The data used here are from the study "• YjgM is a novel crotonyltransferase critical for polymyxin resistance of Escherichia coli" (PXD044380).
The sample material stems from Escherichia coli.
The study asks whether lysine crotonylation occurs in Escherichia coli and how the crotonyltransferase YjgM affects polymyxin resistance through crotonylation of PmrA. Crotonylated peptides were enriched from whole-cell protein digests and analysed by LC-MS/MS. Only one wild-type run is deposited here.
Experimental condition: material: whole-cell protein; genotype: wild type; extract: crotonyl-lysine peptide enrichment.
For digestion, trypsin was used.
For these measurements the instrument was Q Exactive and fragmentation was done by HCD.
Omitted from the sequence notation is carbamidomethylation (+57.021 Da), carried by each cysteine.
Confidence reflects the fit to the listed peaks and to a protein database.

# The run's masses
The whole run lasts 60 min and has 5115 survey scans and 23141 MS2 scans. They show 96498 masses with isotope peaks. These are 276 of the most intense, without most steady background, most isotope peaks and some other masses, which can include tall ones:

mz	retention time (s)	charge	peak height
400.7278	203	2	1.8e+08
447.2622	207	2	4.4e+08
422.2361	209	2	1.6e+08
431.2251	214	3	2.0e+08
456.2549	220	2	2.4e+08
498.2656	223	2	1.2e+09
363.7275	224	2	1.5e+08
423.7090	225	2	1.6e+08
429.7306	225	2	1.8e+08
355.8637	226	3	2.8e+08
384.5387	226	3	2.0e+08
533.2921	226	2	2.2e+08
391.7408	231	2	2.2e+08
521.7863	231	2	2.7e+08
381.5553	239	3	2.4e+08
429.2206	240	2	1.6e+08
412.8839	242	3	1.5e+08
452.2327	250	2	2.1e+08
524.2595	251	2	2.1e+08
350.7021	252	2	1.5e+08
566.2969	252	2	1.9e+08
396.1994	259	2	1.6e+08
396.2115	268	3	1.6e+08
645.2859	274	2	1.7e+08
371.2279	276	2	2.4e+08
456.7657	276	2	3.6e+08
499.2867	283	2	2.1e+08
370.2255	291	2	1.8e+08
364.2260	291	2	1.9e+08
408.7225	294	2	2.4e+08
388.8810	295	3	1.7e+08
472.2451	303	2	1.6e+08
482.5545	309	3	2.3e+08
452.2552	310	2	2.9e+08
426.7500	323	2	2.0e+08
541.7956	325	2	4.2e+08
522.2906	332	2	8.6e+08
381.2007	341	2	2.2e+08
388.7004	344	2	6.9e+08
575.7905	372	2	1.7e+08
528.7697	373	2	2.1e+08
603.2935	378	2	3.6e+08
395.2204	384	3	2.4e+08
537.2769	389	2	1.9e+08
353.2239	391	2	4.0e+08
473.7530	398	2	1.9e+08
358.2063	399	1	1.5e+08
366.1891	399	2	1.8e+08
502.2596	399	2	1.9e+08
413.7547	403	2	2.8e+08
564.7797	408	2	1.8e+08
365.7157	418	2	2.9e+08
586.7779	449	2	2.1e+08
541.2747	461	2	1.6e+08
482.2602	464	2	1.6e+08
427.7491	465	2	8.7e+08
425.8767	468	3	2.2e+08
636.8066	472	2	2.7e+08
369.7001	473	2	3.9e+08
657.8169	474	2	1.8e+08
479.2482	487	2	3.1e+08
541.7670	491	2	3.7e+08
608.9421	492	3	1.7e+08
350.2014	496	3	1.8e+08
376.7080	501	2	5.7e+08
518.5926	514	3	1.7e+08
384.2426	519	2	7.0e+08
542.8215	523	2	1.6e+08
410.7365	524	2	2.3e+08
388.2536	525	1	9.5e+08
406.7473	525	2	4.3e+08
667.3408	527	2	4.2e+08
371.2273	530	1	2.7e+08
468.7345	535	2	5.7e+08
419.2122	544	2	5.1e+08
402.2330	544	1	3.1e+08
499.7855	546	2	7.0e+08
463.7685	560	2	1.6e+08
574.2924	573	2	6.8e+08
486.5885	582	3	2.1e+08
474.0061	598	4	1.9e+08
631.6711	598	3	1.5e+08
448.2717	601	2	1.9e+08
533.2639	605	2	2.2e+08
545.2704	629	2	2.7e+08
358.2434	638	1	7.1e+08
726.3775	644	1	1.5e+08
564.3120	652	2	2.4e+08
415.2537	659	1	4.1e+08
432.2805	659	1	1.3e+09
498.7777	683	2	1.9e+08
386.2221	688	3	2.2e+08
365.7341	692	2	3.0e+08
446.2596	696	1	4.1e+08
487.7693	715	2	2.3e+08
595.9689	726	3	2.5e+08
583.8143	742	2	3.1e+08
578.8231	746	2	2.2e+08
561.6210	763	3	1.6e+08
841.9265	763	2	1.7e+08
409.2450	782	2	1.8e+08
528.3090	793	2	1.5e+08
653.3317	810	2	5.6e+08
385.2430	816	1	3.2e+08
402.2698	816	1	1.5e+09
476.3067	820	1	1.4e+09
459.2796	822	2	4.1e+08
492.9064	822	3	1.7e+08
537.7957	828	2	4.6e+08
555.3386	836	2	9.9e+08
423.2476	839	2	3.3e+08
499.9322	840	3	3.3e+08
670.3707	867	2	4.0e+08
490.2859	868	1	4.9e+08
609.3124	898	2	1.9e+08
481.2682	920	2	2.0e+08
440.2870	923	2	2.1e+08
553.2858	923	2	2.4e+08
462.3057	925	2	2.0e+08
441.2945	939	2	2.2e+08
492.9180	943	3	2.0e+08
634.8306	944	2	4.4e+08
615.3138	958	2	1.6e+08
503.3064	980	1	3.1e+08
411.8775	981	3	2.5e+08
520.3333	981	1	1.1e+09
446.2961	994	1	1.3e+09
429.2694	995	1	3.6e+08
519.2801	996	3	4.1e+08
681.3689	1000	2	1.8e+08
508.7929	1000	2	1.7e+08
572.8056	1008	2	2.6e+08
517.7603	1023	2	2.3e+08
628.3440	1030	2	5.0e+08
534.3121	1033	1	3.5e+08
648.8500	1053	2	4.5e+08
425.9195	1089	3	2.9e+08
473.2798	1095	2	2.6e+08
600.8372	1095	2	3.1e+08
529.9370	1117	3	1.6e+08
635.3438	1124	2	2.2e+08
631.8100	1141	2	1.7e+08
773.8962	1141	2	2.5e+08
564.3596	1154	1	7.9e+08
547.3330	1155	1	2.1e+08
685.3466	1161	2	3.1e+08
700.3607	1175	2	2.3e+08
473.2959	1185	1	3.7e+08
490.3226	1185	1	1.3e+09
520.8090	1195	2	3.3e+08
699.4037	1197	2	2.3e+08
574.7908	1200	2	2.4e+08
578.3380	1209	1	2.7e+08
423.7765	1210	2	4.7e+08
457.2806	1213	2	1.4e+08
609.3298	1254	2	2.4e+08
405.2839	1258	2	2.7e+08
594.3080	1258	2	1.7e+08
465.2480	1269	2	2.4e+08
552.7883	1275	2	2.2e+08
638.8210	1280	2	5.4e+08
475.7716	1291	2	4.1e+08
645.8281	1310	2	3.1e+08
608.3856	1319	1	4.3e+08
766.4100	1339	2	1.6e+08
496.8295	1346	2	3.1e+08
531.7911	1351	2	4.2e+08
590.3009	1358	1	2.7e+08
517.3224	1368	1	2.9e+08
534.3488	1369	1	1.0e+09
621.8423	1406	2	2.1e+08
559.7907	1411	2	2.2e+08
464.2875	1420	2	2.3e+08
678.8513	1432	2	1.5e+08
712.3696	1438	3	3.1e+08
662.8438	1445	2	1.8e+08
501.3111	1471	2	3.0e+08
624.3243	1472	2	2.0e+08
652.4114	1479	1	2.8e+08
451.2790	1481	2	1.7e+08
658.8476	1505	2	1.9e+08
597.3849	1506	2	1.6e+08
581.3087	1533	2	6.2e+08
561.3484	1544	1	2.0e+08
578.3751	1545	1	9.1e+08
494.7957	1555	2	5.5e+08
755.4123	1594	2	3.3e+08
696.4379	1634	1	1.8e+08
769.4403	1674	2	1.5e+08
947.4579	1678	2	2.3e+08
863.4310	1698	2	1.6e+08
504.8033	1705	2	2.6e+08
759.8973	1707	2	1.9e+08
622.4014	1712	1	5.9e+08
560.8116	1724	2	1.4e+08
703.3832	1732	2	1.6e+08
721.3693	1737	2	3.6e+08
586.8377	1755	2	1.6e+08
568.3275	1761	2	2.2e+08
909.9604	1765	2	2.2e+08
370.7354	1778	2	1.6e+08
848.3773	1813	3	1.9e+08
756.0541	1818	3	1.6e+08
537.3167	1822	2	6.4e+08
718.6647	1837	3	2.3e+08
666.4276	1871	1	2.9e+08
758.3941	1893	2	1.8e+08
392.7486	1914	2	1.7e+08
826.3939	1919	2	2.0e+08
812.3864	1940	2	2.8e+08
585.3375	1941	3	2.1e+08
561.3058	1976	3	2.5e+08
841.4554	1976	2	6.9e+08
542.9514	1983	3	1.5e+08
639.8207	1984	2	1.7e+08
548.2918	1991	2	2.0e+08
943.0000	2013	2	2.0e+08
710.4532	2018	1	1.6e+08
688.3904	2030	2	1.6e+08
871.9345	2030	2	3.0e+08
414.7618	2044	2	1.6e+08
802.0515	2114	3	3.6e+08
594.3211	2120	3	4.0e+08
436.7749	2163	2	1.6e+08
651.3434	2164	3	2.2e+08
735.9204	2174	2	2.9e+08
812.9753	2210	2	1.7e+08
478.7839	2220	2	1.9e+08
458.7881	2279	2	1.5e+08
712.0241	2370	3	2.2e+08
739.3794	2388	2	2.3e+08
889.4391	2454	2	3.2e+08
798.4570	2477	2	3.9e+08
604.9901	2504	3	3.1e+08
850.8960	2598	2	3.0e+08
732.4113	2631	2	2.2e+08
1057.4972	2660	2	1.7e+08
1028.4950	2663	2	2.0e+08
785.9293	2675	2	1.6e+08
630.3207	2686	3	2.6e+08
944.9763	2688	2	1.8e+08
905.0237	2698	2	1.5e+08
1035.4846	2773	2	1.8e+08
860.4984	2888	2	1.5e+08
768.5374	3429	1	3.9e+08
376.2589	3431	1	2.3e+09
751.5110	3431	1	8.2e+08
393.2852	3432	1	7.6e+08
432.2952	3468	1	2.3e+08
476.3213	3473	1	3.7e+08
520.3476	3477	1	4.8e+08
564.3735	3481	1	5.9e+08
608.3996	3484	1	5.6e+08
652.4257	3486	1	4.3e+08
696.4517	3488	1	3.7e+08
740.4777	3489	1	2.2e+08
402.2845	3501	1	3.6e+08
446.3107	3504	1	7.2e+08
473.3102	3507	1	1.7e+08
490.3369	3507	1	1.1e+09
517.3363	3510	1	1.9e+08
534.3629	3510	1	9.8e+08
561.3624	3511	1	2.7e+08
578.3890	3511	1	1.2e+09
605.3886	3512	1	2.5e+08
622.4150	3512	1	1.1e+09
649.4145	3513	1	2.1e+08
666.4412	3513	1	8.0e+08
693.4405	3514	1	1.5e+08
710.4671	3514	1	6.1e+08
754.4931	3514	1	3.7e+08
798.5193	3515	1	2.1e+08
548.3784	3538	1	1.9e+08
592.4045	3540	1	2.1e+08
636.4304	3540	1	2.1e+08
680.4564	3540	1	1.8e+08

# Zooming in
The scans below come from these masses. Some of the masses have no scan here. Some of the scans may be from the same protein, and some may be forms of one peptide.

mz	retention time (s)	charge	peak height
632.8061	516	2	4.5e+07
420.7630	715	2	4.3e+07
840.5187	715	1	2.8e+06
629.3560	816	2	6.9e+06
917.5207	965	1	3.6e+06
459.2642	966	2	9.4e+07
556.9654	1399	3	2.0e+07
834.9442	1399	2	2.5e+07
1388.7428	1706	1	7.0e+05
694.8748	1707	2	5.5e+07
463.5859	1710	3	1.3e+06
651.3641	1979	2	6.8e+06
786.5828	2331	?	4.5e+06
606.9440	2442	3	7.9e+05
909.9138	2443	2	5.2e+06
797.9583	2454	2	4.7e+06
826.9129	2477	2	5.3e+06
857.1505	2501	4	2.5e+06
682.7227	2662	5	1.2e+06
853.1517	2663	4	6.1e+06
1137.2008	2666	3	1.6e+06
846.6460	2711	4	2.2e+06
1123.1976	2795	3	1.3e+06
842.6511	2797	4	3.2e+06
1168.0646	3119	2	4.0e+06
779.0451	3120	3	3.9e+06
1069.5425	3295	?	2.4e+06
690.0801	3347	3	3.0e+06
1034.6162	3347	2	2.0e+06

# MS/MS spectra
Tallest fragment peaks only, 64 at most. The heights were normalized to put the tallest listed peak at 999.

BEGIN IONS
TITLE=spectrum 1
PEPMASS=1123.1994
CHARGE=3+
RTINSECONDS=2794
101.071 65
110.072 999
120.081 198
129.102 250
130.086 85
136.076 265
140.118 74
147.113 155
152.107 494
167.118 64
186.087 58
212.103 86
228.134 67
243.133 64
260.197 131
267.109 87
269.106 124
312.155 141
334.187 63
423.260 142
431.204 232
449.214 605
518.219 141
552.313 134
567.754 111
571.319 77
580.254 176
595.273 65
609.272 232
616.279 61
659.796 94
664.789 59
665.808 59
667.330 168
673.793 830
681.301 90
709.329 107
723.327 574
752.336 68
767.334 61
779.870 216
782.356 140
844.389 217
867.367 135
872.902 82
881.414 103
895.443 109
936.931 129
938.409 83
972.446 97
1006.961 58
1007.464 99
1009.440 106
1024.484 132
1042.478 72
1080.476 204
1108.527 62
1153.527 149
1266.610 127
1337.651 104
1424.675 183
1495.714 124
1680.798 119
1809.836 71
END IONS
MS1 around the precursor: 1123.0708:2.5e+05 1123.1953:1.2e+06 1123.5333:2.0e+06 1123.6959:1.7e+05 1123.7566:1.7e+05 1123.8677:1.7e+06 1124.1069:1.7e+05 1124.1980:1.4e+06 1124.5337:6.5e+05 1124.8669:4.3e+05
Fragment matches: 147.11 y1; 260.20 y2; 423.26 y3; 667.33 y5; 782.36 y6; 895.44 y7; 1024.48 y8; 1153.53 y9; 1266.61 y10; 1337.65 y11; 1424.68 y12; 1495.71 y13; 1680.80 y15; 1809.84 y16; 312.16 b2; 449.21 b3; 580.25 b4; 681.30 b5; 752.34 b6; 867.37 b7; 938.41 b8; 1009.44 b9; 1080.48 b10; 609.27 b11^2; 673.79 b12^2; 723.33 b13^2; 779.87 b14^2; 844.39 b15^2; 872.90 b16^2; 936.93 b17^2; 972.45 b18^2; 129.10 y1-H2O; 130.09 y1-NH3; 1007.46 y8-NH3; 431.20 b3-H2O; 664.79 b12-H2O^2; 1006.96 b19-H2O^2; 1042.48 b20-H2O^2; 186.09 int. GQ; 243.13 int. IE; 267.11 int. HE; 269.11 int. HM; 334.19 int. K[+68.0262]H; 101.07 Q immonium; 110.07 H immonium; 136.08 Y immonium
Shortlist: {"DK[+68.0262]HMTADAAAHEVIEGQASALEELDDEYLK": "high"}

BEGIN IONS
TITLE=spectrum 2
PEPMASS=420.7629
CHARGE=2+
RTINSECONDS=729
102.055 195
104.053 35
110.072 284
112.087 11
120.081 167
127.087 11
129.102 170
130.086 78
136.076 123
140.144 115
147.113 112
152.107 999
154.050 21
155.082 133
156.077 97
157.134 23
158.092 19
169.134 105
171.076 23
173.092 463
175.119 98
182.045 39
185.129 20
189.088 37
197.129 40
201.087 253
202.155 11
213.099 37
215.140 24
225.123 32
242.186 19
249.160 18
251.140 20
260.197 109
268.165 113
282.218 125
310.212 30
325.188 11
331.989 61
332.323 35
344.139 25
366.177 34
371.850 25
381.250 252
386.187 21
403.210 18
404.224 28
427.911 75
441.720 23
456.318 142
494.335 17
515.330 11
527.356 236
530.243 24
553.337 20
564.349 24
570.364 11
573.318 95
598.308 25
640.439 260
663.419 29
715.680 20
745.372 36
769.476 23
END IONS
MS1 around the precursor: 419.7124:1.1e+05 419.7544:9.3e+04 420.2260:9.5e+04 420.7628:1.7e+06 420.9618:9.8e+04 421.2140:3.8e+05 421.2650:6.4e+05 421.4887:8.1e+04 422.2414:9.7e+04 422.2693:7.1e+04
Fragment matches: 147.11 y1; 260.20 y2; 456.32 y3; 527.36 y4; 640.44 y5; 769.48 y6; 201.09 b2; 129.10 y1-H2O; 130.09 y1-NH3; 242.19 y2-H2O; 173.09 a2; 381.25 int. LAK[+68.0262]; 494.34 int. LAK[+68.0262]L; 102.06 E immonium
Shortlist: {"AELAK[+68.0262]LK": "very high"}

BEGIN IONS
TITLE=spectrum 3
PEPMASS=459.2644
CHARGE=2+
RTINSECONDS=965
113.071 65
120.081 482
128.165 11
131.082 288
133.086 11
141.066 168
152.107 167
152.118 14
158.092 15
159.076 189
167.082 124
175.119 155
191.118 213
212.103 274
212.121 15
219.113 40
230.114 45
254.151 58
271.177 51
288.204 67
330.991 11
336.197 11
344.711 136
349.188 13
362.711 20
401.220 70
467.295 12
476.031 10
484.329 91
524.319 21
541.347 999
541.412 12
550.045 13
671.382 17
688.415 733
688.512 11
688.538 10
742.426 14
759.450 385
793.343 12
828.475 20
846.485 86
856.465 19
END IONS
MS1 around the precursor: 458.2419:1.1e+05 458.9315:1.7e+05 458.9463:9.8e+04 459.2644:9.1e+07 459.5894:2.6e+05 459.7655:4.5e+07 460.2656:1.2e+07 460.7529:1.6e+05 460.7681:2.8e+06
Fragment matches: 175.12 y1; 288.20 y2; 484.33 y3; 541.35 y4; 271.18 y4^2; 688.42 y5; 344.71 y5^2; 759.45 y6; 846.49 y7; 159.08 b2; 230.11 b3; 158.09 y1-NH3; 467.30 y3-NH3; 524.32 y4-NH3; 671.38 y5-NH3; 336.20 y5-NH3^2; 742.43 y6-NH3; 828.48 y7-H2O; 141.07 b2-H2O; 212.10 b3-H2O; 131.08 a2; 191.12 int. AF-CO; 219.11 int. AF; 254.15 int. GK[+68.0262]; 401.22 int. FGK[+68.0262]; 120.08 F immonium
Shortlist: {"ASAFGK[+68.0262]LR": "very high"}

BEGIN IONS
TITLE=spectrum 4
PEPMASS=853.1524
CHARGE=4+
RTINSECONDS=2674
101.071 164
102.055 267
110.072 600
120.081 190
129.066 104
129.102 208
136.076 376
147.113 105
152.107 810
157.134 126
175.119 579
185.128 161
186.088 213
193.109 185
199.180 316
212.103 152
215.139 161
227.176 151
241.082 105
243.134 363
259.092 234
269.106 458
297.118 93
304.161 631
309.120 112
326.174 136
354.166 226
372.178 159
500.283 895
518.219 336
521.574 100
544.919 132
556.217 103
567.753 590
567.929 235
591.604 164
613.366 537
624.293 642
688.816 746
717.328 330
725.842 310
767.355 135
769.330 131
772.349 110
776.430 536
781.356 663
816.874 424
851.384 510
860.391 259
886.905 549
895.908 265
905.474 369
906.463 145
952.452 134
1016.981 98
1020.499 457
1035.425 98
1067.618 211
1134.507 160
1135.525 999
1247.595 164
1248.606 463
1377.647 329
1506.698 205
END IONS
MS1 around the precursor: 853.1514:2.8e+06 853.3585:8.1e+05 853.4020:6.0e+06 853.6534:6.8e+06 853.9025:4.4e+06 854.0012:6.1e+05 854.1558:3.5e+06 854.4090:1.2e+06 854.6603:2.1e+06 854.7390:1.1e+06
Fragment matches: 175.12 y1; 304.16 y2; 500.28 y3; 613.37 y4; 776.43 y5; 905.47 y6; 1020.50 y7; 1135.53 y8; 1248.61 y9; 1377.65 y10; 1506.70 y11; 269.11 b2; 556.22 b5; 769.33 b8; 1035.43 b10; 518.22 b10^2; 1134.51 b11; 567.75 b11^2; 624.29 b12^2; 688.82 b13^2; 717.33 b14^2; 781.36 b15^2; 816.87 b16^2; 544.92 b16^3; 860.39 b17^2; 895.91 b18^2; 952.45 b19^2; 1016.98 b20^2; 772.35 b15-H2O^2; 851.38 b17-H2O^2; 886.91 b18-H2O^2; 157.13 int. AL-CO; 185.13 int. AL; 186.09 int. GQ; 215.14 int. IE-CO; 241.08 int. EE-H2O; 243.13 int. IE; 259.09 int. EE; 354.17 int. LEE-H2O; 372.18 int. LEE; 101.07 Q immonium; 102.06 E immonium; 110.07 H immonium; 136.08 Y immonium
Shortlist: {"HMTADAAAHEVIEGQASALEELDDEYLK[+68.0262]ER": "very high"}

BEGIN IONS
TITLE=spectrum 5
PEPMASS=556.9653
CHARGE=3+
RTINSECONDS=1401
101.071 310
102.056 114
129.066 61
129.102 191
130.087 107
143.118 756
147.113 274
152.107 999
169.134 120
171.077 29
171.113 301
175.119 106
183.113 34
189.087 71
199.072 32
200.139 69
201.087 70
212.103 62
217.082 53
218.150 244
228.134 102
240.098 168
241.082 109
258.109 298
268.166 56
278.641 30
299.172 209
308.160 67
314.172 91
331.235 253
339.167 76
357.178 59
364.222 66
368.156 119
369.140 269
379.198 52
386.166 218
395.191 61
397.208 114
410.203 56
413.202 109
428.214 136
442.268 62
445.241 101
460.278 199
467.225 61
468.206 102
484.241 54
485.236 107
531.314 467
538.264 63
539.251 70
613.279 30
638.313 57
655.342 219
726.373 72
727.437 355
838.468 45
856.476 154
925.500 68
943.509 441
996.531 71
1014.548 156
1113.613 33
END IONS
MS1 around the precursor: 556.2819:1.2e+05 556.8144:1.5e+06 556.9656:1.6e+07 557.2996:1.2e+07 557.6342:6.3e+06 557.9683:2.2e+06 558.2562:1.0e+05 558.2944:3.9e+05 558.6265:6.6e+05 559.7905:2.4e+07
Fragment matches: 147.11 y1; 218.15 y2; 331.24 y3; 460.28 y4; 531.31 y5; 727.44 y6; 364.22 y6^2; 856.48 y7; 943.51 y8; 1014.55 y9; 1113.61 y10; 171.11 b2; 299.17 b3; 428.21 b4; 655.34 b6; 726.37 b7; 129.10 y1-H2O; 130.09 y1-NH3; 200.14 y2-H2O; 442.27 y4-H2O; 838.47 y7-H2O; 925.50 y8-H2O; 996.53 y9-H2O; 410.20 b4-H2O; 538.26 b5-H2O; 539.25 b5-NH3; 638.31 b6-NH3; 143.12 a2; 189.09 int. SE-CO; 199.07 int. SE-H2O; 201.09 int. AE; 217.08 int. SE; 228.13 int. VQ; 240.10 int. QE-H2O; 258.11 int. QE; 268.17 int. K[+68.0262]A; 314.17 int. AEL; 339.17 int. VQE-H2O; 357.18 int. VQE; 368.16 int. QEQ-H2O; 379.20 int. EK[+68.0262]A-H2O; 386.17 int. QEQ; 395.19 int. SEK[+68.0262]-H2O; 397.21 int. EK[+68.0262]A; 413.20 int. SEK[+68.0262]; 484.24 int. ASEK[+68.0262]; 485.24 int. VQEQ; 101.07 Q immonium; 102.06 E immonium
Shortlist: {"AVQEQVASEK[+68.0262]AELAK": "very high"}

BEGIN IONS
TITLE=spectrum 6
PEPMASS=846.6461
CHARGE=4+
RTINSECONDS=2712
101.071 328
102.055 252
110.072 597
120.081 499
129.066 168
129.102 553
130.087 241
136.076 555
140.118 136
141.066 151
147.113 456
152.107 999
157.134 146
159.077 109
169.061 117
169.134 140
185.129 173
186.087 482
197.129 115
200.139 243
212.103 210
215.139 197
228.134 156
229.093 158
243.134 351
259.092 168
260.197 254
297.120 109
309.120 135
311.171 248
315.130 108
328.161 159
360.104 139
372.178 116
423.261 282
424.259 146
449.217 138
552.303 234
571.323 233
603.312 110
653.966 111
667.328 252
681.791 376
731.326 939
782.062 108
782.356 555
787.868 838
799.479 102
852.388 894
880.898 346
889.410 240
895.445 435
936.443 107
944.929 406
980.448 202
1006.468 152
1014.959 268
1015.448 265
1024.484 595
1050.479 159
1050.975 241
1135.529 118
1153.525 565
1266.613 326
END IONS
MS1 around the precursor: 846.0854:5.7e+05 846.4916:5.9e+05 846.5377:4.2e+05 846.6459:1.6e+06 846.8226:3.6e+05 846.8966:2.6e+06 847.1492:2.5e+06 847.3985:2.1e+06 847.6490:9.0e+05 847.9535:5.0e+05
Compared with scan 1, the neutral mass is about 15.98 Da heavier. Shared peaks include that scan's y2, y3, y5, y6, y7, y8, y9 and y10. Shifted by that mass, divided by the ion's charge: scan 1's b12^2 to 681.79, b13^2 to 731.33, b14^2 to 787.87, b15^2 to 852.39, b16^2 to 880.90.
Fragment matches: 147.11 y1; 260.20 y2; 423.26 y3; 552.30 y4; 667.33 y5; 782.36 y6; 895.45 y7; 1024.48 y8; 1153.53 y9; 1266.61 y10; 449.22 b3; 681.79 b12^2; 731.33 b13^2; 787.87 b14^2; 852.39 b15^2; 880.90 b16^2; 944.93 b17^2; 980.45 b18^2; 653.97 b18^3; 129.10 y1-H2O; 130.09 y1-NH3; 1006.47 y8-H2O; 1014.96 b19-H2O^2; 1015.45 b19-NH3^2; 1050.48 b20-H2O^2; 1050.98 b20-NH3^2; 141.07 int. AS-H2O; 157.13 int. AL-CO; 159.08 int. AS; 185.13 int. AL; 186.09 int. GQ; 215.14 int. IE-CO; 243.13 int. IE; 259.09 int. EE; 297.12 int. EGQ-H2O; 315.13 int. EGQ; 360.10 int. DDE; 372.18 int. LEE; 101.07 Q immonium; 102.06 E immonium; 110.07 H immonium; 136.08 Y immonium
Shortlist: {"DK[+68.0262]HM[+15.9949]TADAAAHEVIEGQASALEELDDEYLK": "very high"}

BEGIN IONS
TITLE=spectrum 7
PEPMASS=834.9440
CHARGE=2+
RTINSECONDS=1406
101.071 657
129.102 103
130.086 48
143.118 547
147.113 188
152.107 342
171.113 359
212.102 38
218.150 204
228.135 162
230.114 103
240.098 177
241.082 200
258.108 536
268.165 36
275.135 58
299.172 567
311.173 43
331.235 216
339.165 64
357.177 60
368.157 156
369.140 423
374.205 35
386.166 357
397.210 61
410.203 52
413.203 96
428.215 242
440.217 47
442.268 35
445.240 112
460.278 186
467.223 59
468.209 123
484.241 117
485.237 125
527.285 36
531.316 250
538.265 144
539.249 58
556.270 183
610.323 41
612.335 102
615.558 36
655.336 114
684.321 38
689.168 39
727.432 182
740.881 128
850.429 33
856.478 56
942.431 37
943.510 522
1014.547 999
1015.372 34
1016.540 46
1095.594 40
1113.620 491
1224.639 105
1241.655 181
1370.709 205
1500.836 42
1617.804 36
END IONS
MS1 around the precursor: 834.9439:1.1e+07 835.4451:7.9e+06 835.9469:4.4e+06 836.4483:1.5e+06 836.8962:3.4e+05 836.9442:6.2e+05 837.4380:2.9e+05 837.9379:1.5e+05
The same neutral mass as scan 5, at another charge and at about the same time. Shared peaks include that scan's y3, y4, y5, y6, y7, y8, y9 and y10.
Fragment matches: 147.11 y1; 218.15 y2; 331.24 y3; 460.28 y4; 531.32 y5; 727.43 y6; 856.48 y7; 943.51 y8; 1014.55 y9; 1113.62 y10; 1241.66 y11; 1370.71 y12; 171.11 b2; 299.17 b3; 428.22 b4; 556.27 b5; 655.34 b6; 129.10 y1-H2O; 130.09 y1-NH3; 442.27 y4-H2O; 1095.59 y10-H2O; 1224.64 y11-NH3; 612.34 y11-H2O^2; 740.88 y13-H2O^2; 410.20 b4-H2O; 538.27 b5-H2O; 539.25 b5-NH3; 143.12 a2; 228.14 int. VQ; 230.11 int. QE-CO; 240.10 int. QE-H2O; 258.11 int. QE; 268.17 int. K[+68.0262]A; 339.17 int. VQE-H2O; 357.18 int. VQE; 368.16 int. QEQ-H2O; 386.17 int. QEQ; 397.21 int. EK[+68.0262]A; 413.20 int. SEK[+68.0262]; 484.24 int. ASEK[+68.0262]; 485.24 int. VQEQ; 101.07 Q immonium
Shortlist: {"AVQEQVASEK[+68.0262]AELAK": "very high"}

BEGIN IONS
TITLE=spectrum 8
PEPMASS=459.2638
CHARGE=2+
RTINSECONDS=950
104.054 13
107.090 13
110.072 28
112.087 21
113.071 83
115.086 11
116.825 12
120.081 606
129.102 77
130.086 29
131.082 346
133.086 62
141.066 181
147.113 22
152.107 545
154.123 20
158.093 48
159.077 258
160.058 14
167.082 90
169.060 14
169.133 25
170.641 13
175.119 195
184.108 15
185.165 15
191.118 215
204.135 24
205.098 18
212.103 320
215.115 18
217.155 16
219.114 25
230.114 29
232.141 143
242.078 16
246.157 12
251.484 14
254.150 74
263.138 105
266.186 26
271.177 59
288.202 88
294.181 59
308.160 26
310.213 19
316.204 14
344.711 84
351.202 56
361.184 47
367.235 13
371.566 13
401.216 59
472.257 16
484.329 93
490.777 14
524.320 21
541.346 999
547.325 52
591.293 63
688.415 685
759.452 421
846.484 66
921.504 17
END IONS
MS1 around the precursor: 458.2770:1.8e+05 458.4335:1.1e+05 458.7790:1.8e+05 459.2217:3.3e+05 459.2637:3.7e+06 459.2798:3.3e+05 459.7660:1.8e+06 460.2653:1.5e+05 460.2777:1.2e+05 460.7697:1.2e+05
Same precursor as scan 3 and at about the same time. Shared peaks include that scan's y2, y3, y4, y4^2, y5, y5^2, y6 and y7.
Fragment matches: 175.12 y1; 288.20 y2; 484.33 y3; 541.35 y4; 271.18 y4^2; 688.42 y5; 344.71 y5^2; 759.45 y6; 846.48 y7; 159.08 b2; 230.11 b3; 158.09 y1-NH3; 524.32 y4-NH3; 141.07 b2-H2O; 212.10 b3-H2O; 131.08 a2; 191.12 int. AF-CO; 205.10 int. FG; 219.11 int. AF; 254.15 int. GK[+68.0262]; 310.21 int. K[+68.0262]L; 367.24 int. GK[+68.0262]L; 401.22 int. FGK[+68.0262]; 472.26 int. AFGK[+68.0262]; 112.09 R-NH3 immonium; 120.08 F immonium
Shortlist: {"ASAFGK[+68.0262]LR": "very high"}

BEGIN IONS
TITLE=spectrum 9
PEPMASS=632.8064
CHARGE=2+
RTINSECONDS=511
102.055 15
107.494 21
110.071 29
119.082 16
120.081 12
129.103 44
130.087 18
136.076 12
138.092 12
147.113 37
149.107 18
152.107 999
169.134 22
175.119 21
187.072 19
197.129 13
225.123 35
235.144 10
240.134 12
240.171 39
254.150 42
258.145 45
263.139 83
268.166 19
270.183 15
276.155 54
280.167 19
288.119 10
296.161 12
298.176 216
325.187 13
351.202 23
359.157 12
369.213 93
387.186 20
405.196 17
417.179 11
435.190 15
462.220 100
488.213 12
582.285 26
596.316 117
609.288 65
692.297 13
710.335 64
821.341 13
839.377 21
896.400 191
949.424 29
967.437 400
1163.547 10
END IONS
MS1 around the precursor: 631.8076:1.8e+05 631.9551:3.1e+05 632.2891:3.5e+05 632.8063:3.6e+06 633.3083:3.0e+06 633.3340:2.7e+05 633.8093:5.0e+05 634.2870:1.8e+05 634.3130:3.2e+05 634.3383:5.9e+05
Fragment matches: 147.11 y1; 276.16 y2; 405.20 y3; 462.22 y4; 609.29 y5; 710.34 y6; 839.38 y7; 896.40 y8; 967.44 y9; 582.29 y10^2; 298.18 b2; 369.21 b3; 129.10 y1-H2O; 130.09 y1-NH3; 258.15 y2-H2O; 387.19 y3-H2O; 949.42 y9-H2O; 280.17 b2-H2O; 351.20 b3-H2O; 270.18 a2; 187.07 int. GE; 240.17 int. K[+68.0262]A-CO; 268.17 int. K[+68.0262]A; 288.12 int. GET; 325.19 int. K[+68.0262]AG; 359.16 int. AGET; 435.19 int. GETF; 102.06 E immonium; 120.08 F immonium
Shortlist: {"TK[+68.0262]AGETFGEEK": "very high"}

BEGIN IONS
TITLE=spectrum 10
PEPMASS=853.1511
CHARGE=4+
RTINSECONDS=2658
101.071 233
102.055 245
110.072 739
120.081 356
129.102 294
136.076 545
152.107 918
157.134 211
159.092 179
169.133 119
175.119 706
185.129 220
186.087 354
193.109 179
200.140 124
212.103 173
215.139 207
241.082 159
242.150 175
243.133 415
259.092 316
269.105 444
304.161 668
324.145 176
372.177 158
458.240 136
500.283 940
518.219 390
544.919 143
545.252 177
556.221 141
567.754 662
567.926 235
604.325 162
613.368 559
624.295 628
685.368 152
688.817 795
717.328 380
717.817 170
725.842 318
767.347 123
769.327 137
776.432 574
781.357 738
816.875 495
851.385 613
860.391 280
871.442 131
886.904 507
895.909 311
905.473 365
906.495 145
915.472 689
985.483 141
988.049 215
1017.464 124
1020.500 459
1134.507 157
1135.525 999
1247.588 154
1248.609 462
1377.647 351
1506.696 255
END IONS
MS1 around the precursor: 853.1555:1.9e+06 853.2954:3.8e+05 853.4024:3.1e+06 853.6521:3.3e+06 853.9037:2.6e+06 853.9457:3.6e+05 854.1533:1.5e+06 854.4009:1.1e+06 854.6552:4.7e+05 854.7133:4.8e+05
Same precursor as scan 4 and at about the same time. Shared peaks include scan 4's y4, y5, y6, y7, y8, y9, y10 and y11.
Fragment matches: 175.12 y1; 304.16 y2; 500.28 y3; 613.37 y4; 776.43 y5; 905.47 y6; 1020.50 y7; 1135.53 y8; 1248.61 y9; 1377.65 y10; 1506.70 y11; 269.11 b2; 556.22 b5; 769.33 b8; 518.22 b10^2; 1134.51 b11; 567.75 b11^2; 1247.59 b12; 624.30 b12^2; 688.82 b13^2; 717.33 b14^2; 781.36 b15^2; 816.88 b16^2; 544.92 b16^3; 860.39 b17^2; 895.91 b18^2; 851.39 b17-H2O^2; 886.90 b18-H2O^2; 157.13 int. AL-CO; 185.13 int. AL; 186.09 int. GQ; 215.14 int. IE-CO; 241.08 int. EE-H2O; 243.13 int. IE; 259.09 int. EE; 372.18 int. LEE; 101.07 Q immonium; 102.06 E immonium; 110.07 H immonium; 136.08 Y immonium; 545.25 b16^3 13C
Shortlist: {"HMTADAAAHEVIEGQASALEELDDEYLK[+68.0262]ER": "very high"}

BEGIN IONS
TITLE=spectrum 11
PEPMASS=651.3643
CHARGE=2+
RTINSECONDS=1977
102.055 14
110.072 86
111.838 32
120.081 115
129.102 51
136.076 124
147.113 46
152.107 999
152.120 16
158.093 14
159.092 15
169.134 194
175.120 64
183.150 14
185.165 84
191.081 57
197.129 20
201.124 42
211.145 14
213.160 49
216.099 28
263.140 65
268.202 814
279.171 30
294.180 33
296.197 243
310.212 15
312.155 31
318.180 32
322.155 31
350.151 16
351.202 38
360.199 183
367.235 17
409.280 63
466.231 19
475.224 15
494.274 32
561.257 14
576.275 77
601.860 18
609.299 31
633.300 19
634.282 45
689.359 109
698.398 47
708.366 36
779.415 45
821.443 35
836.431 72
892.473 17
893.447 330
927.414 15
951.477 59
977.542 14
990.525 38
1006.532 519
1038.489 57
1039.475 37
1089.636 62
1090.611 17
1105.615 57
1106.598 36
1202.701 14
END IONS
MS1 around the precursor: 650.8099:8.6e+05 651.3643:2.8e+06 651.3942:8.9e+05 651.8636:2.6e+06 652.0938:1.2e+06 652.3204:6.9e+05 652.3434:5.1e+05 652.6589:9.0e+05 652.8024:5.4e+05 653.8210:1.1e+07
Fragment matches: 175.12 y1; 360.20 y4; 475.22 y5; 576.28 y6; 689.36 y7; 836.43 y8; 893.45 y9; 1006.53 y10; 296.20 b2; 409.28 b3; 158.09 y1-NH3; 279.17 b2-NH3; 169.13 a1; 268.20 a2; 185.17 int. VL-CO; 213.16 int. VL; 318.18 int. LGF; 120.08 F immonium
Shortlist: {"K[+68.0262]VLGFITDAGGR": "very high"}

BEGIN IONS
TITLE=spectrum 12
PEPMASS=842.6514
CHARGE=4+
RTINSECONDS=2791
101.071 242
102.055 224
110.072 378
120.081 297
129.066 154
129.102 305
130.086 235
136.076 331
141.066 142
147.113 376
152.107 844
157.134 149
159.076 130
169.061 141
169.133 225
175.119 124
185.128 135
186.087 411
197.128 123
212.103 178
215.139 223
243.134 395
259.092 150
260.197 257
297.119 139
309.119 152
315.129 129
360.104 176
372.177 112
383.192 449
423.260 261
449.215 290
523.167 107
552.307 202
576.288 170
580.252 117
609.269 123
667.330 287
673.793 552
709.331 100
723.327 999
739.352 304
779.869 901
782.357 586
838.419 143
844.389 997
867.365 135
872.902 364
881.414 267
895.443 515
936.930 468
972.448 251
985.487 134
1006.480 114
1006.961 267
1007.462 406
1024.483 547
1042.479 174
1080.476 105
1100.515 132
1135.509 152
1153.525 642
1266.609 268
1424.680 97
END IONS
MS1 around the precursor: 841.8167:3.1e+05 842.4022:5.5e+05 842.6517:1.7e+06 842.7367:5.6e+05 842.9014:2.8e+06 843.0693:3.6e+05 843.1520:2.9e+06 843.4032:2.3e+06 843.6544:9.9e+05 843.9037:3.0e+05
The same neutral mass as scan 1, in a different charge state and at about the same time. Shared peaks include that scan's y3, y5, y6, y7, y8, y9, y10 and y12.
Fragment matches: 147.11 y1; 260.20 y2; 423.26 y3; 552.31 y4; 667.33 y5; 782.36 y6; 895.44 y7; 1024.48 y8; 1153.53 y9; 1266.61 y10; 1424.68 y12; 449.22 b3; 580.25 b4; 867.37 b7; 1080.48 b10; 609.27 b11^2; 673.79 b12^2; 723.33 b13^2; 779.87 b14^2; 844.39 b15^2; 872.90 b16^2; 936.93 b17^2; 972.45 b18^2; 129.10 y1-H2O; 130.09 y1-NH3; 1006.48 y8-H2O; 1007.46 y8-NH3; 1135.51 y9-H2O; 739.35 y13-H2O^2; 1006.96 b19-H2O^2; 1042.48 b20-H2O^2; 141.07 int. AS-H2O; 157.13 int. AL-CO; 159.08 int. AS; 185.13 int. AL; 186.09 int. GQ; 215.14 int. IE-CO; 243.13 int. IE; 259.09 int. EE; 297.12 int. EGQ-H2O; 315.13 int. EGQ; 360.10 int. DDE; 372.18 int. LEE; 523.17 int. DDEY; 101.07 Q immonium; 102.06 E immonium; 110.07 H immonium; 136.08 Y immonium
Shortlist: {"DK[+68.0262]HMTADAAAHEVIEGQASALEELDDEYLK": "high"}

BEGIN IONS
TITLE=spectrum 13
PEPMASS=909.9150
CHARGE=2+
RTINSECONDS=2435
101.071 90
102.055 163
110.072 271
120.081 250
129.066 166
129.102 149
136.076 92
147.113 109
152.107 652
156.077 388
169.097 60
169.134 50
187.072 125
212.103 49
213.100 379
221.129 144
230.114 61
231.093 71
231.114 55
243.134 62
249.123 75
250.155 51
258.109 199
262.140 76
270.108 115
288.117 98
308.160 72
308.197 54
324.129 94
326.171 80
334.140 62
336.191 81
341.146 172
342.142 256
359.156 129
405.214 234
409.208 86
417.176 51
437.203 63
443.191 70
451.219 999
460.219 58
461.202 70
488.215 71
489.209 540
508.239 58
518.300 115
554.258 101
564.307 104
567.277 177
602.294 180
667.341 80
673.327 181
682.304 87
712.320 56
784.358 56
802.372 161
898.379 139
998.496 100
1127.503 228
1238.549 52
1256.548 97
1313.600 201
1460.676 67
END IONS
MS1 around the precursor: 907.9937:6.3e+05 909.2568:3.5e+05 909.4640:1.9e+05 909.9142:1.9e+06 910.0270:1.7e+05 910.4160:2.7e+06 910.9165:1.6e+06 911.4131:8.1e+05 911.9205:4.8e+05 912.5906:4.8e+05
Fragment matches: 156.08 y1; 213.10 y2; 342.14 y3; 489.21 y4; 602.29 y5; 673.33 y6; 802.37 y7; 998.50 y8; 1313.60 y11; 1460.68 y12; 129.07 b2; 258.11 b3; 359.16 b4; 324.13 y3-H2O; 784.36 y7-H2O; 341.15 b4-H2O; 488.22 b5-H2O; 101.07 a2; 230.11 a3; 187.07 int. GE; 221.13 int. TF-CO; 231.11 int. TF-H2O; 249.12 int. TF; 308.16 int. EK[+68.0262]-H2O; 326.17 int. EK[+68.0262]; 334.14 int. FGE; 102.06 E immonium; 110.07 H immonium; 120.08 F immonium
Shortlist: {"AGETFGEEK[+68.0262]EAIFEGH": "high"}

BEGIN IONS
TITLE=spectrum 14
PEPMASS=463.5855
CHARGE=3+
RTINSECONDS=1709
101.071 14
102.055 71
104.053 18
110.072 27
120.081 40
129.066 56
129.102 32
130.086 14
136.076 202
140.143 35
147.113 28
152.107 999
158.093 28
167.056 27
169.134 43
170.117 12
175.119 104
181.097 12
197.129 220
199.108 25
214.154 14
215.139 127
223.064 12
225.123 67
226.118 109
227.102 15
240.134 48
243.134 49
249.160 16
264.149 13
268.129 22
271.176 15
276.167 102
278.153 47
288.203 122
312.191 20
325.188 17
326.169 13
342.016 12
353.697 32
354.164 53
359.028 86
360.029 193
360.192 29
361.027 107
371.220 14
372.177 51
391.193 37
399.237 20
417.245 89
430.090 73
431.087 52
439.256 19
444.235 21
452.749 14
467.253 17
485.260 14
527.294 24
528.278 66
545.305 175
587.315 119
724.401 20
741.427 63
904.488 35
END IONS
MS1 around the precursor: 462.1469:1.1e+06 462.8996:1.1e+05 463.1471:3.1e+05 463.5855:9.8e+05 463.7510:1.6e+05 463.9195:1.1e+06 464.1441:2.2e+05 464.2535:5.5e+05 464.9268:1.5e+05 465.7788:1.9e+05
Fragment matches: 175.12 y1; 288.20 y2; 417.25 y3; 545.31 y4; 741.43 y5; 371.22 y5^2; 904.49 y6; 452.75 y6^2; 243.13 b2; 372.18 b3; 485.26 b4; 158.09 y1-NH3; 271.18 y2-NH3; 399.24 y3-H2O; 527.29 y4-H2O; 528.28 y4-NH3; 264.15 y4-H2O^2; 724.40 y5-NH3; 444.24 y6-NH3^2; 225.12 b2-H2O; 354.16 b3-H2O; 467.25 b4-H2O; 102.06 a1; 215.14 a2; 101.07 Q immonium; 136.08 Y immonium
Shortlist: {"EIEIYK[+68.0262]QELR": "very high"}

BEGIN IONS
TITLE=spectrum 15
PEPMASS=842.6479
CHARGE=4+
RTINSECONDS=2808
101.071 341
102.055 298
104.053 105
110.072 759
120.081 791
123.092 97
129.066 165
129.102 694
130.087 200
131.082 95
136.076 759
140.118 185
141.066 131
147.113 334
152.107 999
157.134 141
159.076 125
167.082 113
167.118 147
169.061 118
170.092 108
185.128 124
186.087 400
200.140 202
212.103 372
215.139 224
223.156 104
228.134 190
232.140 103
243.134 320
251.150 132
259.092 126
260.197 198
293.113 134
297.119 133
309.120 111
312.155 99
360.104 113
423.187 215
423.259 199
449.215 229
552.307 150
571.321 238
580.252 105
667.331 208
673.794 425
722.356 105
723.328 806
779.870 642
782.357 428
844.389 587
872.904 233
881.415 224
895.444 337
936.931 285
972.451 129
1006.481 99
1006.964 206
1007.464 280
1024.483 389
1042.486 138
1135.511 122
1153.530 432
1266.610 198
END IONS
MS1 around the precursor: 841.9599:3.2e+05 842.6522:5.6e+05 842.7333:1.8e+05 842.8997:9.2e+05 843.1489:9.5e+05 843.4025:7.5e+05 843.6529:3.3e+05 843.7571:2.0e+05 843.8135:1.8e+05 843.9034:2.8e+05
The same neutral mass as scan 1, in a different charge state and at about the same time. Shared peaks include scan 1's y2, y3, y5, y6, y7, y8, y9 and y10.
Fragment matches: 147.11 y1; 260.20 y2; 423.26 y3; 552.31 y4; 667.33 y5; 782.36 y6; 895.44 y7; 1024.48 y8; 1153.53 y9; 1266.61 y10; 312.16 b2; 449.22 b3; 580.25 b4; 673.79 b12^2; 723.33 b13^2; 779.87 b14^2; 844.39 b15^2; 872.90 b16^2; 936.93 b17^2; 972.45 b18^2; 129.10 y1-H2O; 130.09 y1-NH3; 1006.48 y8-H2O; 1007.46 y8-NH3; 1135.51 y9-H2O; 1006.96 b19-H2O^2; 1042.49 b20-H2O^2; 131.08 int. AS-CO; 141.07 int. AS-H2O; 157.13 int. AL-CO; 159.08 int. AS; 185.13 int. AL; 186.09 int. GQ; 215.14 int. IE-CO; 243.13 int. IE; 259.09 int. EE; 293.11 int. EY; 360.10 int. DDE; 101.07 Q immonium; 102.06 E immonium; 104.05 M immonium; 110.07 H immonium; 136.08 Y immonium
Shortlist: {"DK[+68.0262]HMTADAAAHEVIEGQASALEELDDEYLK": "very high"}

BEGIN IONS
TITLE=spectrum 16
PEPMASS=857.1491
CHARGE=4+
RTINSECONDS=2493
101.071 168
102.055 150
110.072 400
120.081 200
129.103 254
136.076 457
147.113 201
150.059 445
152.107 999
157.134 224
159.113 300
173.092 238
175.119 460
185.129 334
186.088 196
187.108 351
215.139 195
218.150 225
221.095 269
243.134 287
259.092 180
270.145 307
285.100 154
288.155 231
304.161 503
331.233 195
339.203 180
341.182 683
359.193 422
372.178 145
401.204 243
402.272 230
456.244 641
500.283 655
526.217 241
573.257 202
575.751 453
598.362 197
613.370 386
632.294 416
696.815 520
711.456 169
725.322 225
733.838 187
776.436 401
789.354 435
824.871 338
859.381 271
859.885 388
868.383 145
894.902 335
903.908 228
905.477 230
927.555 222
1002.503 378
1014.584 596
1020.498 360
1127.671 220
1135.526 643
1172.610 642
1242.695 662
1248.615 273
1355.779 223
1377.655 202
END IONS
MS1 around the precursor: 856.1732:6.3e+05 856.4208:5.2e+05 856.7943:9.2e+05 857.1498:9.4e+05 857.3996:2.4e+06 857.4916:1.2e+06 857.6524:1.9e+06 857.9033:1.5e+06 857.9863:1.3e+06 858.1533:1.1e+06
Relative to scan 4, the neutral mass is about 15.99 Da heavier. Shared peaks include scan 4's y3, y4, y5, y6, y7, y8, y9 and y10. Shifted by that mass, divided by the ion's charge: that scan's b2 to 285.10, b10^2 to 526.22, b11^2 to 575.75, b12^2 to 632.29, b13^2 to 696.82.
Fragment matches: 175.12 y1; 304.16 y2; 500.28 y3; 613.37 y4; 776.44 y5; 905.48 y6; 1020.50 y7; 1135.53 y8; 1248.62 y9; 1377.66 y10; 285.10 b2; 526.22 b10^2; 575.75 b11^2; 632.29 b12^2; 696.82 b13^2; 725.32 b14^2; 789.35 b15^2; 824.87 b16^2; 868.38 b17^2; 903.91 b18^2; 859.38 b17-H2O^2; 859.89 b17-NH3^2; 894.90 b18-H2O^2; 157.13 int. AL-CO; 173.09 int. TA; 185.13 int. AL; 186.09 int. GQ; 215.14 int. IE-CO; 243.13 int. IE; 259.09 int. EE; 372.18 int. LEE; 401.20 int. SALE; 101.07 Q immonium; 102.06 E immonium; 110.07 H immonium; 136.08 Y immonium
Shortlist: {"HM[+15.9949]TADAAAHEVIEGQASALEELDDEYLK[+68.0262]ER": "very high"}

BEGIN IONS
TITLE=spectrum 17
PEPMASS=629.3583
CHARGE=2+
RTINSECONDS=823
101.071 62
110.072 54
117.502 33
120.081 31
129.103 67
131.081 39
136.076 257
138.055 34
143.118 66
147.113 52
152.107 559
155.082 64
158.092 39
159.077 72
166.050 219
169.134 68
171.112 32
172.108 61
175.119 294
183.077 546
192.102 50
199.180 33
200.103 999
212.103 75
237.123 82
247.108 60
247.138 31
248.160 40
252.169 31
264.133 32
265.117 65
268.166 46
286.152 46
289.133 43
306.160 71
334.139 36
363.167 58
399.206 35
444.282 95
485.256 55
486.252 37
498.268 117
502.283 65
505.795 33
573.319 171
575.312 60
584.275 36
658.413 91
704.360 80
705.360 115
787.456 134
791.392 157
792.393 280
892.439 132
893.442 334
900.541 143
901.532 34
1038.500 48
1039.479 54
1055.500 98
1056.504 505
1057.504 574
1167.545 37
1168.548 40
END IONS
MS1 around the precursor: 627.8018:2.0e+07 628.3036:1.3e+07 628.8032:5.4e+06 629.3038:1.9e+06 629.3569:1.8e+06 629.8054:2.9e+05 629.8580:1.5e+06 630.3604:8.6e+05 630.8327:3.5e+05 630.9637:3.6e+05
Fragment matches: 147.11 y1; 248.16 y2; 444.28 y3; 658.41 y5; 787.46 y6; 900.54 y7; 159.08 b2; 129.10 y1-H2O; 505.80 y8-H2O^2; 212.10 b3-H2O; 131.08 a2; 101.07 Q immonium
Shortlist: {"ASAQLETIK[+68.0262]TK": "high"}

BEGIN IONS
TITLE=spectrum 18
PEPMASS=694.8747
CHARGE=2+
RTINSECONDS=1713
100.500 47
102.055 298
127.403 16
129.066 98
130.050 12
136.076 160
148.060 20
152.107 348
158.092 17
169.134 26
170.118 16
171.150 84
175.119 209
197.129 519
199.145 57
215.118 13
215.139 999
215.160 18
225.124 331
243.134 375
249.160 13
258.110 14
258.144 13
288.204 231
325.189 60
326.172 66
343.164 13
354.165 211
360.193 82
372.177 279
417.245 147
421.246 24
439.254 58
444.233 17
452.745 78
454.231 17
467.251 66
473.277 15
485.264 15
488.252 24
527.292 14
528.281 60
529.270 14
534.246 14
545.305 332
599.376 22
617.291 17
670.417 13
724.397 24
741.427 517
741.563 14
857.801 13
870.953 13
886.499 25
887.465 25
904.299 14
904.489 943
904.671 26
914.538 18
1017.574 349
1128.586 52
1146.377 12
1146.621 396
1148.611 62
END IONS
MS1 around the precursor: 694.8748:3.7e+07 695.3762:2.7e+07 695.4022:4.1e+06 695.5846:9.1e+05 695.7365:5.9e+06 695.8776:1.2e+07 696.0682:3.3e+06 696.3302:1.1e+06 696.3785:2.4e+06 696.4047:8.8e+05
The same neutral mass as scan 14, in a different charge state and at about the same time. The peaks in common include that scan's b4, y1, y2, y3, y4, y5, y6 and y6^2.
Fragment matches: 175.12 y1; 288.20 y2; 417.25 y3; 545.31 y4; 741.43 y5; 904.49 y6; 452.75 y6^2; 1017.57 y7; 1146.62 y8; 243.13 b2; 372.18 b3; 485.26 b4; 158.09 y1-NH3; 527.29 y4-H2O; 528.28 y4-NH3; 724.40 y5-NH3; 887.47 y6-NH3; 444.23 y6-NH3^2; 225.12 b2-H2O; 354.17 b3-H2O; 467.25 b4-H2O; 102.06 a1; 215.14 a2; 258.11 int. QE; 325.19 int. K[+68.0262]Q; 360.19 int. YK[+68.0262]; 454.23 int. K[+68.0262]QE; 473.28 int. IYK[+68.0262]; 488.25 int. YK[+68.0262]Q; 617.29 int. YK[+68.0262]QE; 136.08 Y immonium
Shortlist: {"EIEIYK[+68.0262]QELR": "very high"}

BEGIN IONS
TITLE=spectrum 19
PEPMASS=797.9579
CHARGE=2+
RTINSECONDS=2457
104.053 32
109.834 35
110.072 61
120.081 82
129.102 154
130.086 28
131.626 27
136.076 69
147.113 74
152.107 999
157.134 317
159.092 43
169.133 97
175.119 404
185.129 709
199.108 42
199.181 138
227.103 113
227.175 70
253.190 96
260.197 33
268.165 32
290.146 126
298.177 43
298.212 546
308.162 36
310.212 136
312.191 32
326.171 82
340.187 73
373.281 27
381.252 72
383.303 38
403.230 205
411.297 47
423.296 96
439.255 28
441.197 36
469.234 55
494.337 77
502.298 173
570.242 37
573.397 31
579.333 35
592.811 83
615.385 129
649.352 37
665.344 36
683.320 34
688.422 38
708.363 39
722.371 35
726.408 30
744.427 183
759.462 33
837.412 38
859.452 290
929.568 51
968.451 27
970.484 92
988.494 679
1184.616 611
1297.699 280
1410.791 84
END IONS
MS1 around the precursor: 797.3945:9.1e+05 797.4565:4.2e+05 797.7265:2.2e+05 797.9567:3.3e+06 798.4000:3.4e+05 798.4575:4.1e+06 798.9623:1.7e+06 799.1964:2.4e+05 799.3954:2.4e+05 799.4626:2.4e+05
Fragment matches: 175.12 y1; 290.15 y2; 403.23 y3; 502.30 y4; 615.39 y5; 744.43 y6; 859.45 y7; 988.49 y8; 1184.62 y9; 592.81 y9^2; 1297.70 y10; 649.35 y10^2; 1410.79 y11; 185.13 b2; 298.21 b3; 411.30 b4; 726.41 y6-H2O; 970.48 y8-H2O; 157.13 a2; 383.30 a4; 199.18 int. LL-CO; 227.18 int. LL; 298.18 int. K[+68.0262]E-CO; 308.16 int. K[+68.0262]E-H2O; 310.21 int. LK[+68.0262]; 326.17 int. K[+68.0262]E; 423.30 int. LLK[+68.0262]; 439.26 int. LK[+68.0262]E; 441.20 int. K[+68.0262]ED; 570.24 int. K[+68.0262]EDE
Shortlist: {"ALLLK[+68.0262]EDEIVIDR": "very high"}

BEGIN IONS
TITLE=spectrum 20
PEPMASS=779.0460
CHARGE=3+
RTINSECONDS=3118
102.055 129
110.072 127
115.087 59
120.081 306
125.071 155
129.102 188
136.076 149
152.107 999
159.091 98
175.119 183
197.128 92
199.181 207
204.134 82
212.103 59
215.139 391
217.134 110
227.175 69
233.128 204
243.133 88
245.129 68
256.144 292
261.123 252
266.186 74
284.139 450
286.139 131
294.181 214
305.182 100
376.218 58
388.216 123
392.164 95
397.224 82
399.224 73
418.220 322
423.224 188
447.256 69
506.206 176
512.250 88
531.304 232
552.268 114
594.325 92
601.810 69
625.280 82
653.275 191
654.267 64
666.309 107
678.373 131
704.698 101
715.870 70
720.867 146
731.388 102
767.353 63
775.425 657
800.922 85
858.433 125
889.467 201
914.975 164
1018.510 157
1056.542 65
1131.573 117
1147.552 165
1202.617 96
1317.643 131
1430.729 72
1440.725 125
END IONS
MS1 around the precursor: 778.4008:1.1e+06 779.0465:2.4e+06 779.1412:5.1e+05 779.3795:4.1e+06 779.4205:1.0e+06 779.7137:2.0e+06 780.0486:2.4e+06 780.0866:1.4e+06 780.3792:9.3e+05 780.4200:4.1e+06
Fragment matches: 175.12 y1; 418.22 y3; 531.30 y4; 678.37 y5; 775.43 y6; 388.22 y6^2; 889.47 y7; 1018.51 y8; 1147.55 y9; 1440.73 y11; 720.87 y11^2; 243.13 b2; 102.06 a1; 215.14 a2; 392.16 int. PYM; 423.22 int. PK[+68.0262]E; 506.21 int. PYMN; 552.27 int. PK[+68.0262]EE; 653.28 int. PYMNF; 666.31 int. PK[+68.0262]EEN; 120.08 F immonium; 136.08 Y immonium; 159.09 W immonium
Shortlist: {"ELPYMNFPK[+68.0262]EENPFLGWR": "very high"}

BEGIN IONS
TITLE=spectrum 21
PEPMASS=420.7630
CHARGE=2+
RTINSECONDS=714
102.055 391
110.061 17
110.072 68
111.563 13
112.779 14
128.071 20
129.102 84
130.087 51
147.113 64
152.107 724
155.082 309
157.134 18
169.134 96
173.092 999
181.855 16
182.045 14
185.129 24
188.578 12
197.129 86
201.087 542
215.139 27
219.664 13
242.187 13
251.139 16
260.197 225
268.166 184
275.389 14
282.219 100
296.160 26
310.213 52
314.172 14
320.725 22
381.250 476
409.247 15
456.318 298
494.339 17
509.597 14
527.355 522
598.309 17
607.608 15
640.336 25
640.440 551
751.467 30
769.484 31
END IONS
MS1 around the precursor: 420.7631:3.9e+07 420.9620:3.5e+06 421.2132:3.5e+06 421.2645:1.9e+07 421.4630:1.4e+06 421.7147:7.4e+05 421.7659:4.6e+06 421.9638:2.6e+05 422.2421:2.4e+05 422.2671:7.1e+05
The same precursor as scan 2 and at about the same time. Recurring here: scan 2's b2, y1, y2, y3, y4, y5 and y6.
Fragment matches: 147.11 y1; 260.20 y2; 456.32 y3; 527.36 y4; 640.44 y5; 320.73 y5^2; 769.48 y6; 201.09 b2; 314.17 b3; 129.10 y1-H2O; 130.09 y1-NH3; 242.19 y2-H2O; 751.47 y6-H2O; 296.16 b3-H2O; 173.09 a2; 157.13 int. LA-CO; 185.13 int. LA; 268.17 int. AK[+68.0262]; 282.22 int. K[+68.0262]L-CO; 310.21 int. K[+68.0262]L; 381.25 int. LAK[+68.0262]; 102.06 E immonium
Shortlist: {"AELAK[+68.0262]LK": "very high"}

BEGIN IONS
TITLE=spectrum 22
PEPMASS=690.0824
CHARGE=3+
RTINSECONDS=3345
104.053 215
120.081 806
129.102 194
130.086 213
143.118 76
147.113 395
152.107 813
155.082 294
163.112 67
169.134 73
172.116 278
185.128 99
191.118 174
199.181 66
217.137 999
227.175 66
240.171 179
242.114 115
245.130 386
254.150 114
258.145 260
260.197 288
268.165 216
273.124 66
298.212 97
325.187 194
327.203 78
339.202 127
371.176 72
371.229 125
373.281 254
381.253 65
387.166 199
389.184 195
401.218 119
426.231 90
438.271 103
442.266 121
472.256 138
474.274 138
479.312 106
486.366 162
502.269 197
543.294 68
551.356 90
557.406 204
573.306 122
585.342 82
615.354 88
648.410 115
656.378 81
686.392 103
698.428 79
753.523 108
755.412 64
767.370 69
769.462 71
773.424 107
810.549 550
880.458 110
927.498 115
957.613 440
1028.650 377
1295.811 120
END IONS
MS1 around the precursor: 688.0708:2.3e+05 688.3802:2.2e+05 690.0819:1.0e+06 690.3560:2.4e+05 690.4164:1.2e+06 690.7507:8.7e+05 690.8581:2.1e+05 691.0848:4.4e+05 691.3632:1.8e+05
Fragment matches: 147.11 y1; 260.20 y2; 373.28 y3; 486.37 y4; 557.41 y5; 753.52 y6; 810.55 y7; 957.61 y8; 479.31 y8^2; 1028.65 y9; 1295.81 y12; 648.41 y12^2; 245.13 b2; 389.18 b4; 502.27 b5; 615.35 b6; 686.39 b7; 773.42 b8; 927.50 b10; 129.10 y1-H2O; 130.09 y1-NH3; 371.18 b4-H2O; 755.41 b8-H2O; 217.14 a2; 474.27 a5; 155.08 int. PG; 185.13 int. LA; 199.18 int. IL-CO; 227.18 int. IL; 240.17 int. K[+68.0262]A-CO; 242.11 int. SPG; 254.15 int. GK[+68.0262]; 258.15 int. ISG; 268.17 int. K[+68.0262]A; 298.21 int. ILA; 325.19 int. GK[+68.0262]A; 339.20 int. PGIA; 371.23 int. ISGI; 381.25 int. K[+68.0262]AL; 401.22 int. FGK[+68.0262]; 438.27 int. GK[+68.0262]AL; 472.26 int. AFGK[+68.0262]; 543.29 int. PGIAFG; 104.05 M immonium; 120.08 F immonium
Shortlist: {"MISGILASPGIAFGK[+68.0262]ALLLK": "very high"}

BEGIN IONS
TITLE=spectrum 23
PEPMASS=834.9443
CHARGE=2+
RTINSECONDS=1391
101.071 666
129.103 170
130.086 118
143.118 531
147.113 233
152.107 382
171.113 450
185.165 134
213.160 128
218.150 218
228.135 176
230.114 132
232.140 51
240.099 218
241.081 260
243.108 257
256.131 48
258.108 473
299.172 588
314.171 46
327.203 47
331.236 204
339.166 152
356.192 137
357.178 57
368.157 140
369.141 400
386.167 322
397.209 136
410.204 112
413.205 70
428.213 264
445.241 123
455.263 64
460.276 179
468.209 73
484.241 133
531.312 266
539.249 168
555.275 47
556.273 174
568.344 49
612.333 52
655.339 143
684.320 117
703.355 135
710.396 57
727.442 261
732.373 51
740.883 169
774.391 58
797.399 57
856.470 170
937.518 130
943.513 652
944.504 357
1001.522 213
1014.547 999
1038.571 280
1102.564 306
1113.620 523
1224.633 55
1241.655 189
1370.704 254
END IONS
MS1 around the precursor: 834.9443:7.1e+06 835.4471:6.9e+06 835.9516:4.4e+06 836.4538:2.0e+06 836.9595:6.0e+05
The same neutral mass as scan 5, in a different charge state and at about the same time. Shared peaks include scan 5's y3, y4, y5, y6, y7, y8, y9 and y10.
Fragment matches: 147.11 y1; 218.15 y2; 331.24 y3; 460.28 y4; 531.31 y5; 727.44 y6; 856.47 y7; 943.51 y8; 1014.55 y9; 1113.62 y10; 1370.70 y12; 171.11 b2; 299.17 b3; 428.21 b4; 556.27 b5; 655.34 b6; 129.10 y1-H2O; 130.09 y1-NH3; 1224.63 y11-NH3; 612.33 y11-H2O^2; 740.88 y13-H2O^2; 410.20 b4-H2O; 539.25 b5-NH3; 143.12 a2; 228.14 int. VQ; 230.11 int. QE-CO; 240.10 int. QE-H2O; 258.11 int. QE; 314.17 int. AEL; 339.17 int. VQE-H2O; 357.18 int. VQE; 368.16 int. QEQ-H2O; 386.17 int. QEQ; 397.21 int. EK[+68.0262]A; 413.21 int. SEK[+68.0262]; 484.24 int. ASEK[+68.0262]; 101.07 Q immonium
Shortlist: {"AVQEQVASEK[+68.0262]AELAK": "very high"}

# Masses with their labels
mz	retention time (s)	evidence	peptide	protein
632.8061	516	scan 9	TK[+68.0262]AGETFGEEK	ptsI
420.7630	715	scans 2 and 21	AELAK[+68.0262]LK	ptsI
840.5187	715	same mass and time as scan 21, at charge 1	AELAK[+68.0262]LK	ptsI
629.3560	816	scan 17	ASAQLETIK[+68.0262]TK	ptsI
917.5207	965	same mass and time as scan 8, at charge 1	ASAFGK[+68.0262]LR	ptsI
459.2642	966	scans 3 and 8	ASAFGK[+68.0262]LR	ptsI
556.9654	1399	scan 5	AVQEQVASEK[+68.0262]AELAK	ptsI
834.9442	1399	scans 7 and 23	AVQEQVASEK[+68.0262]AELAK	ptsI
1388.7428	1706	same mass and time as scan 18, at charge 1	EIEIYK[+68.0262]QELR	ptsI
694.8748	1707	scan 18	EIEIYK[+68.0262]QELR	ptsI
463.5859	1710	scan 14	EIEIYK[+68.0262]QELR	ptsI
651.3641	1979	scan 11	K[+68.0262]VLGFITDAGGR	ptsI
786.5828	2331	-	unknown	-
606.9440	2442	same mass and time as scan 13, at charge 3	AGETFGEEK[+68.0262]EAIFEGH	ptsI
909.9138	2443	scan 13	AGETFGEEK[+68.0262]EAIFEGH	ptsI
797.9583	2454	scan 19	ALLLK[+68.0262]EDEIVIDR	ptsI
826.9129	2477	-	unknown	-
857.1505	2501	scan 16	HM[+15.9949]TADAAAHEVIEGQASALEELDDEYLK[+68.0262]ER	ptsI
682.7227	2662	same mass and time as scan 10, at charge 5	HMTADAAAHEVIEGQASALEELDDEYLK[+68.0262]ER	ptsI
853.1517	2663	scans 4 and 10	HMTADAAAHEVIEGQASALEELDDEYLK[+68.0262]ER	ptsI
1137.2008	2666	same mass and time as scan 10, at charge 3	HMTADAAAHEVIEGQASALEELDDEYLK[+68.0262]ER	ptsI
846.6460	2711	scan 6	DK[+68.0262]HM[+15.9949]TADAAAHEVIEGQASALEELDDEYLK	ptsI
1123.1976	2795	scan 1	DK[+68.0262]HMTADAAAHEVIEGQASALEELDDEYLK	ptsI
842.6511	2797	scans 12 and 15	DK[+68.0262]HMTADAAAHEVIEGQASALEELDDEYLK	ptsI
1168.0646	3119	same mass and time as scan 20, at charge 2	ELPYMNFPK[+68.0262]EENPFLGWR	ptsI
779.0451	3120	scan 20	ELPYMNFPK[+68.0262]EENPFLGWR	ptsI
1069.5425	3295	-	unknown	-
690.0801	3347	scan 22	MISGILASPGIAFGK[+68.0262]ALLLK	ptsI
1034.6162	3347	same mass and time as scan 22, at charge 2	MISGILASPGIAFGK[+68.0262]ALLLK	ptsI

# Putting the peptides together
- Scans 1, 2, 3, 4, 5, 6, 7, 8, 9, 10, 11, 12, 13, 14, 15, 16, 17, 18, 19, 20, 21, 22 and 23: 13 peptides of Phosphoenolpyruvate-protein phosphotransferase (ptsI, P08839). These scans cover residues 1-28, 50-76, 95-126, 175-186, 241-257, 341-358, 380-387 and 405-414 of its 575 residues.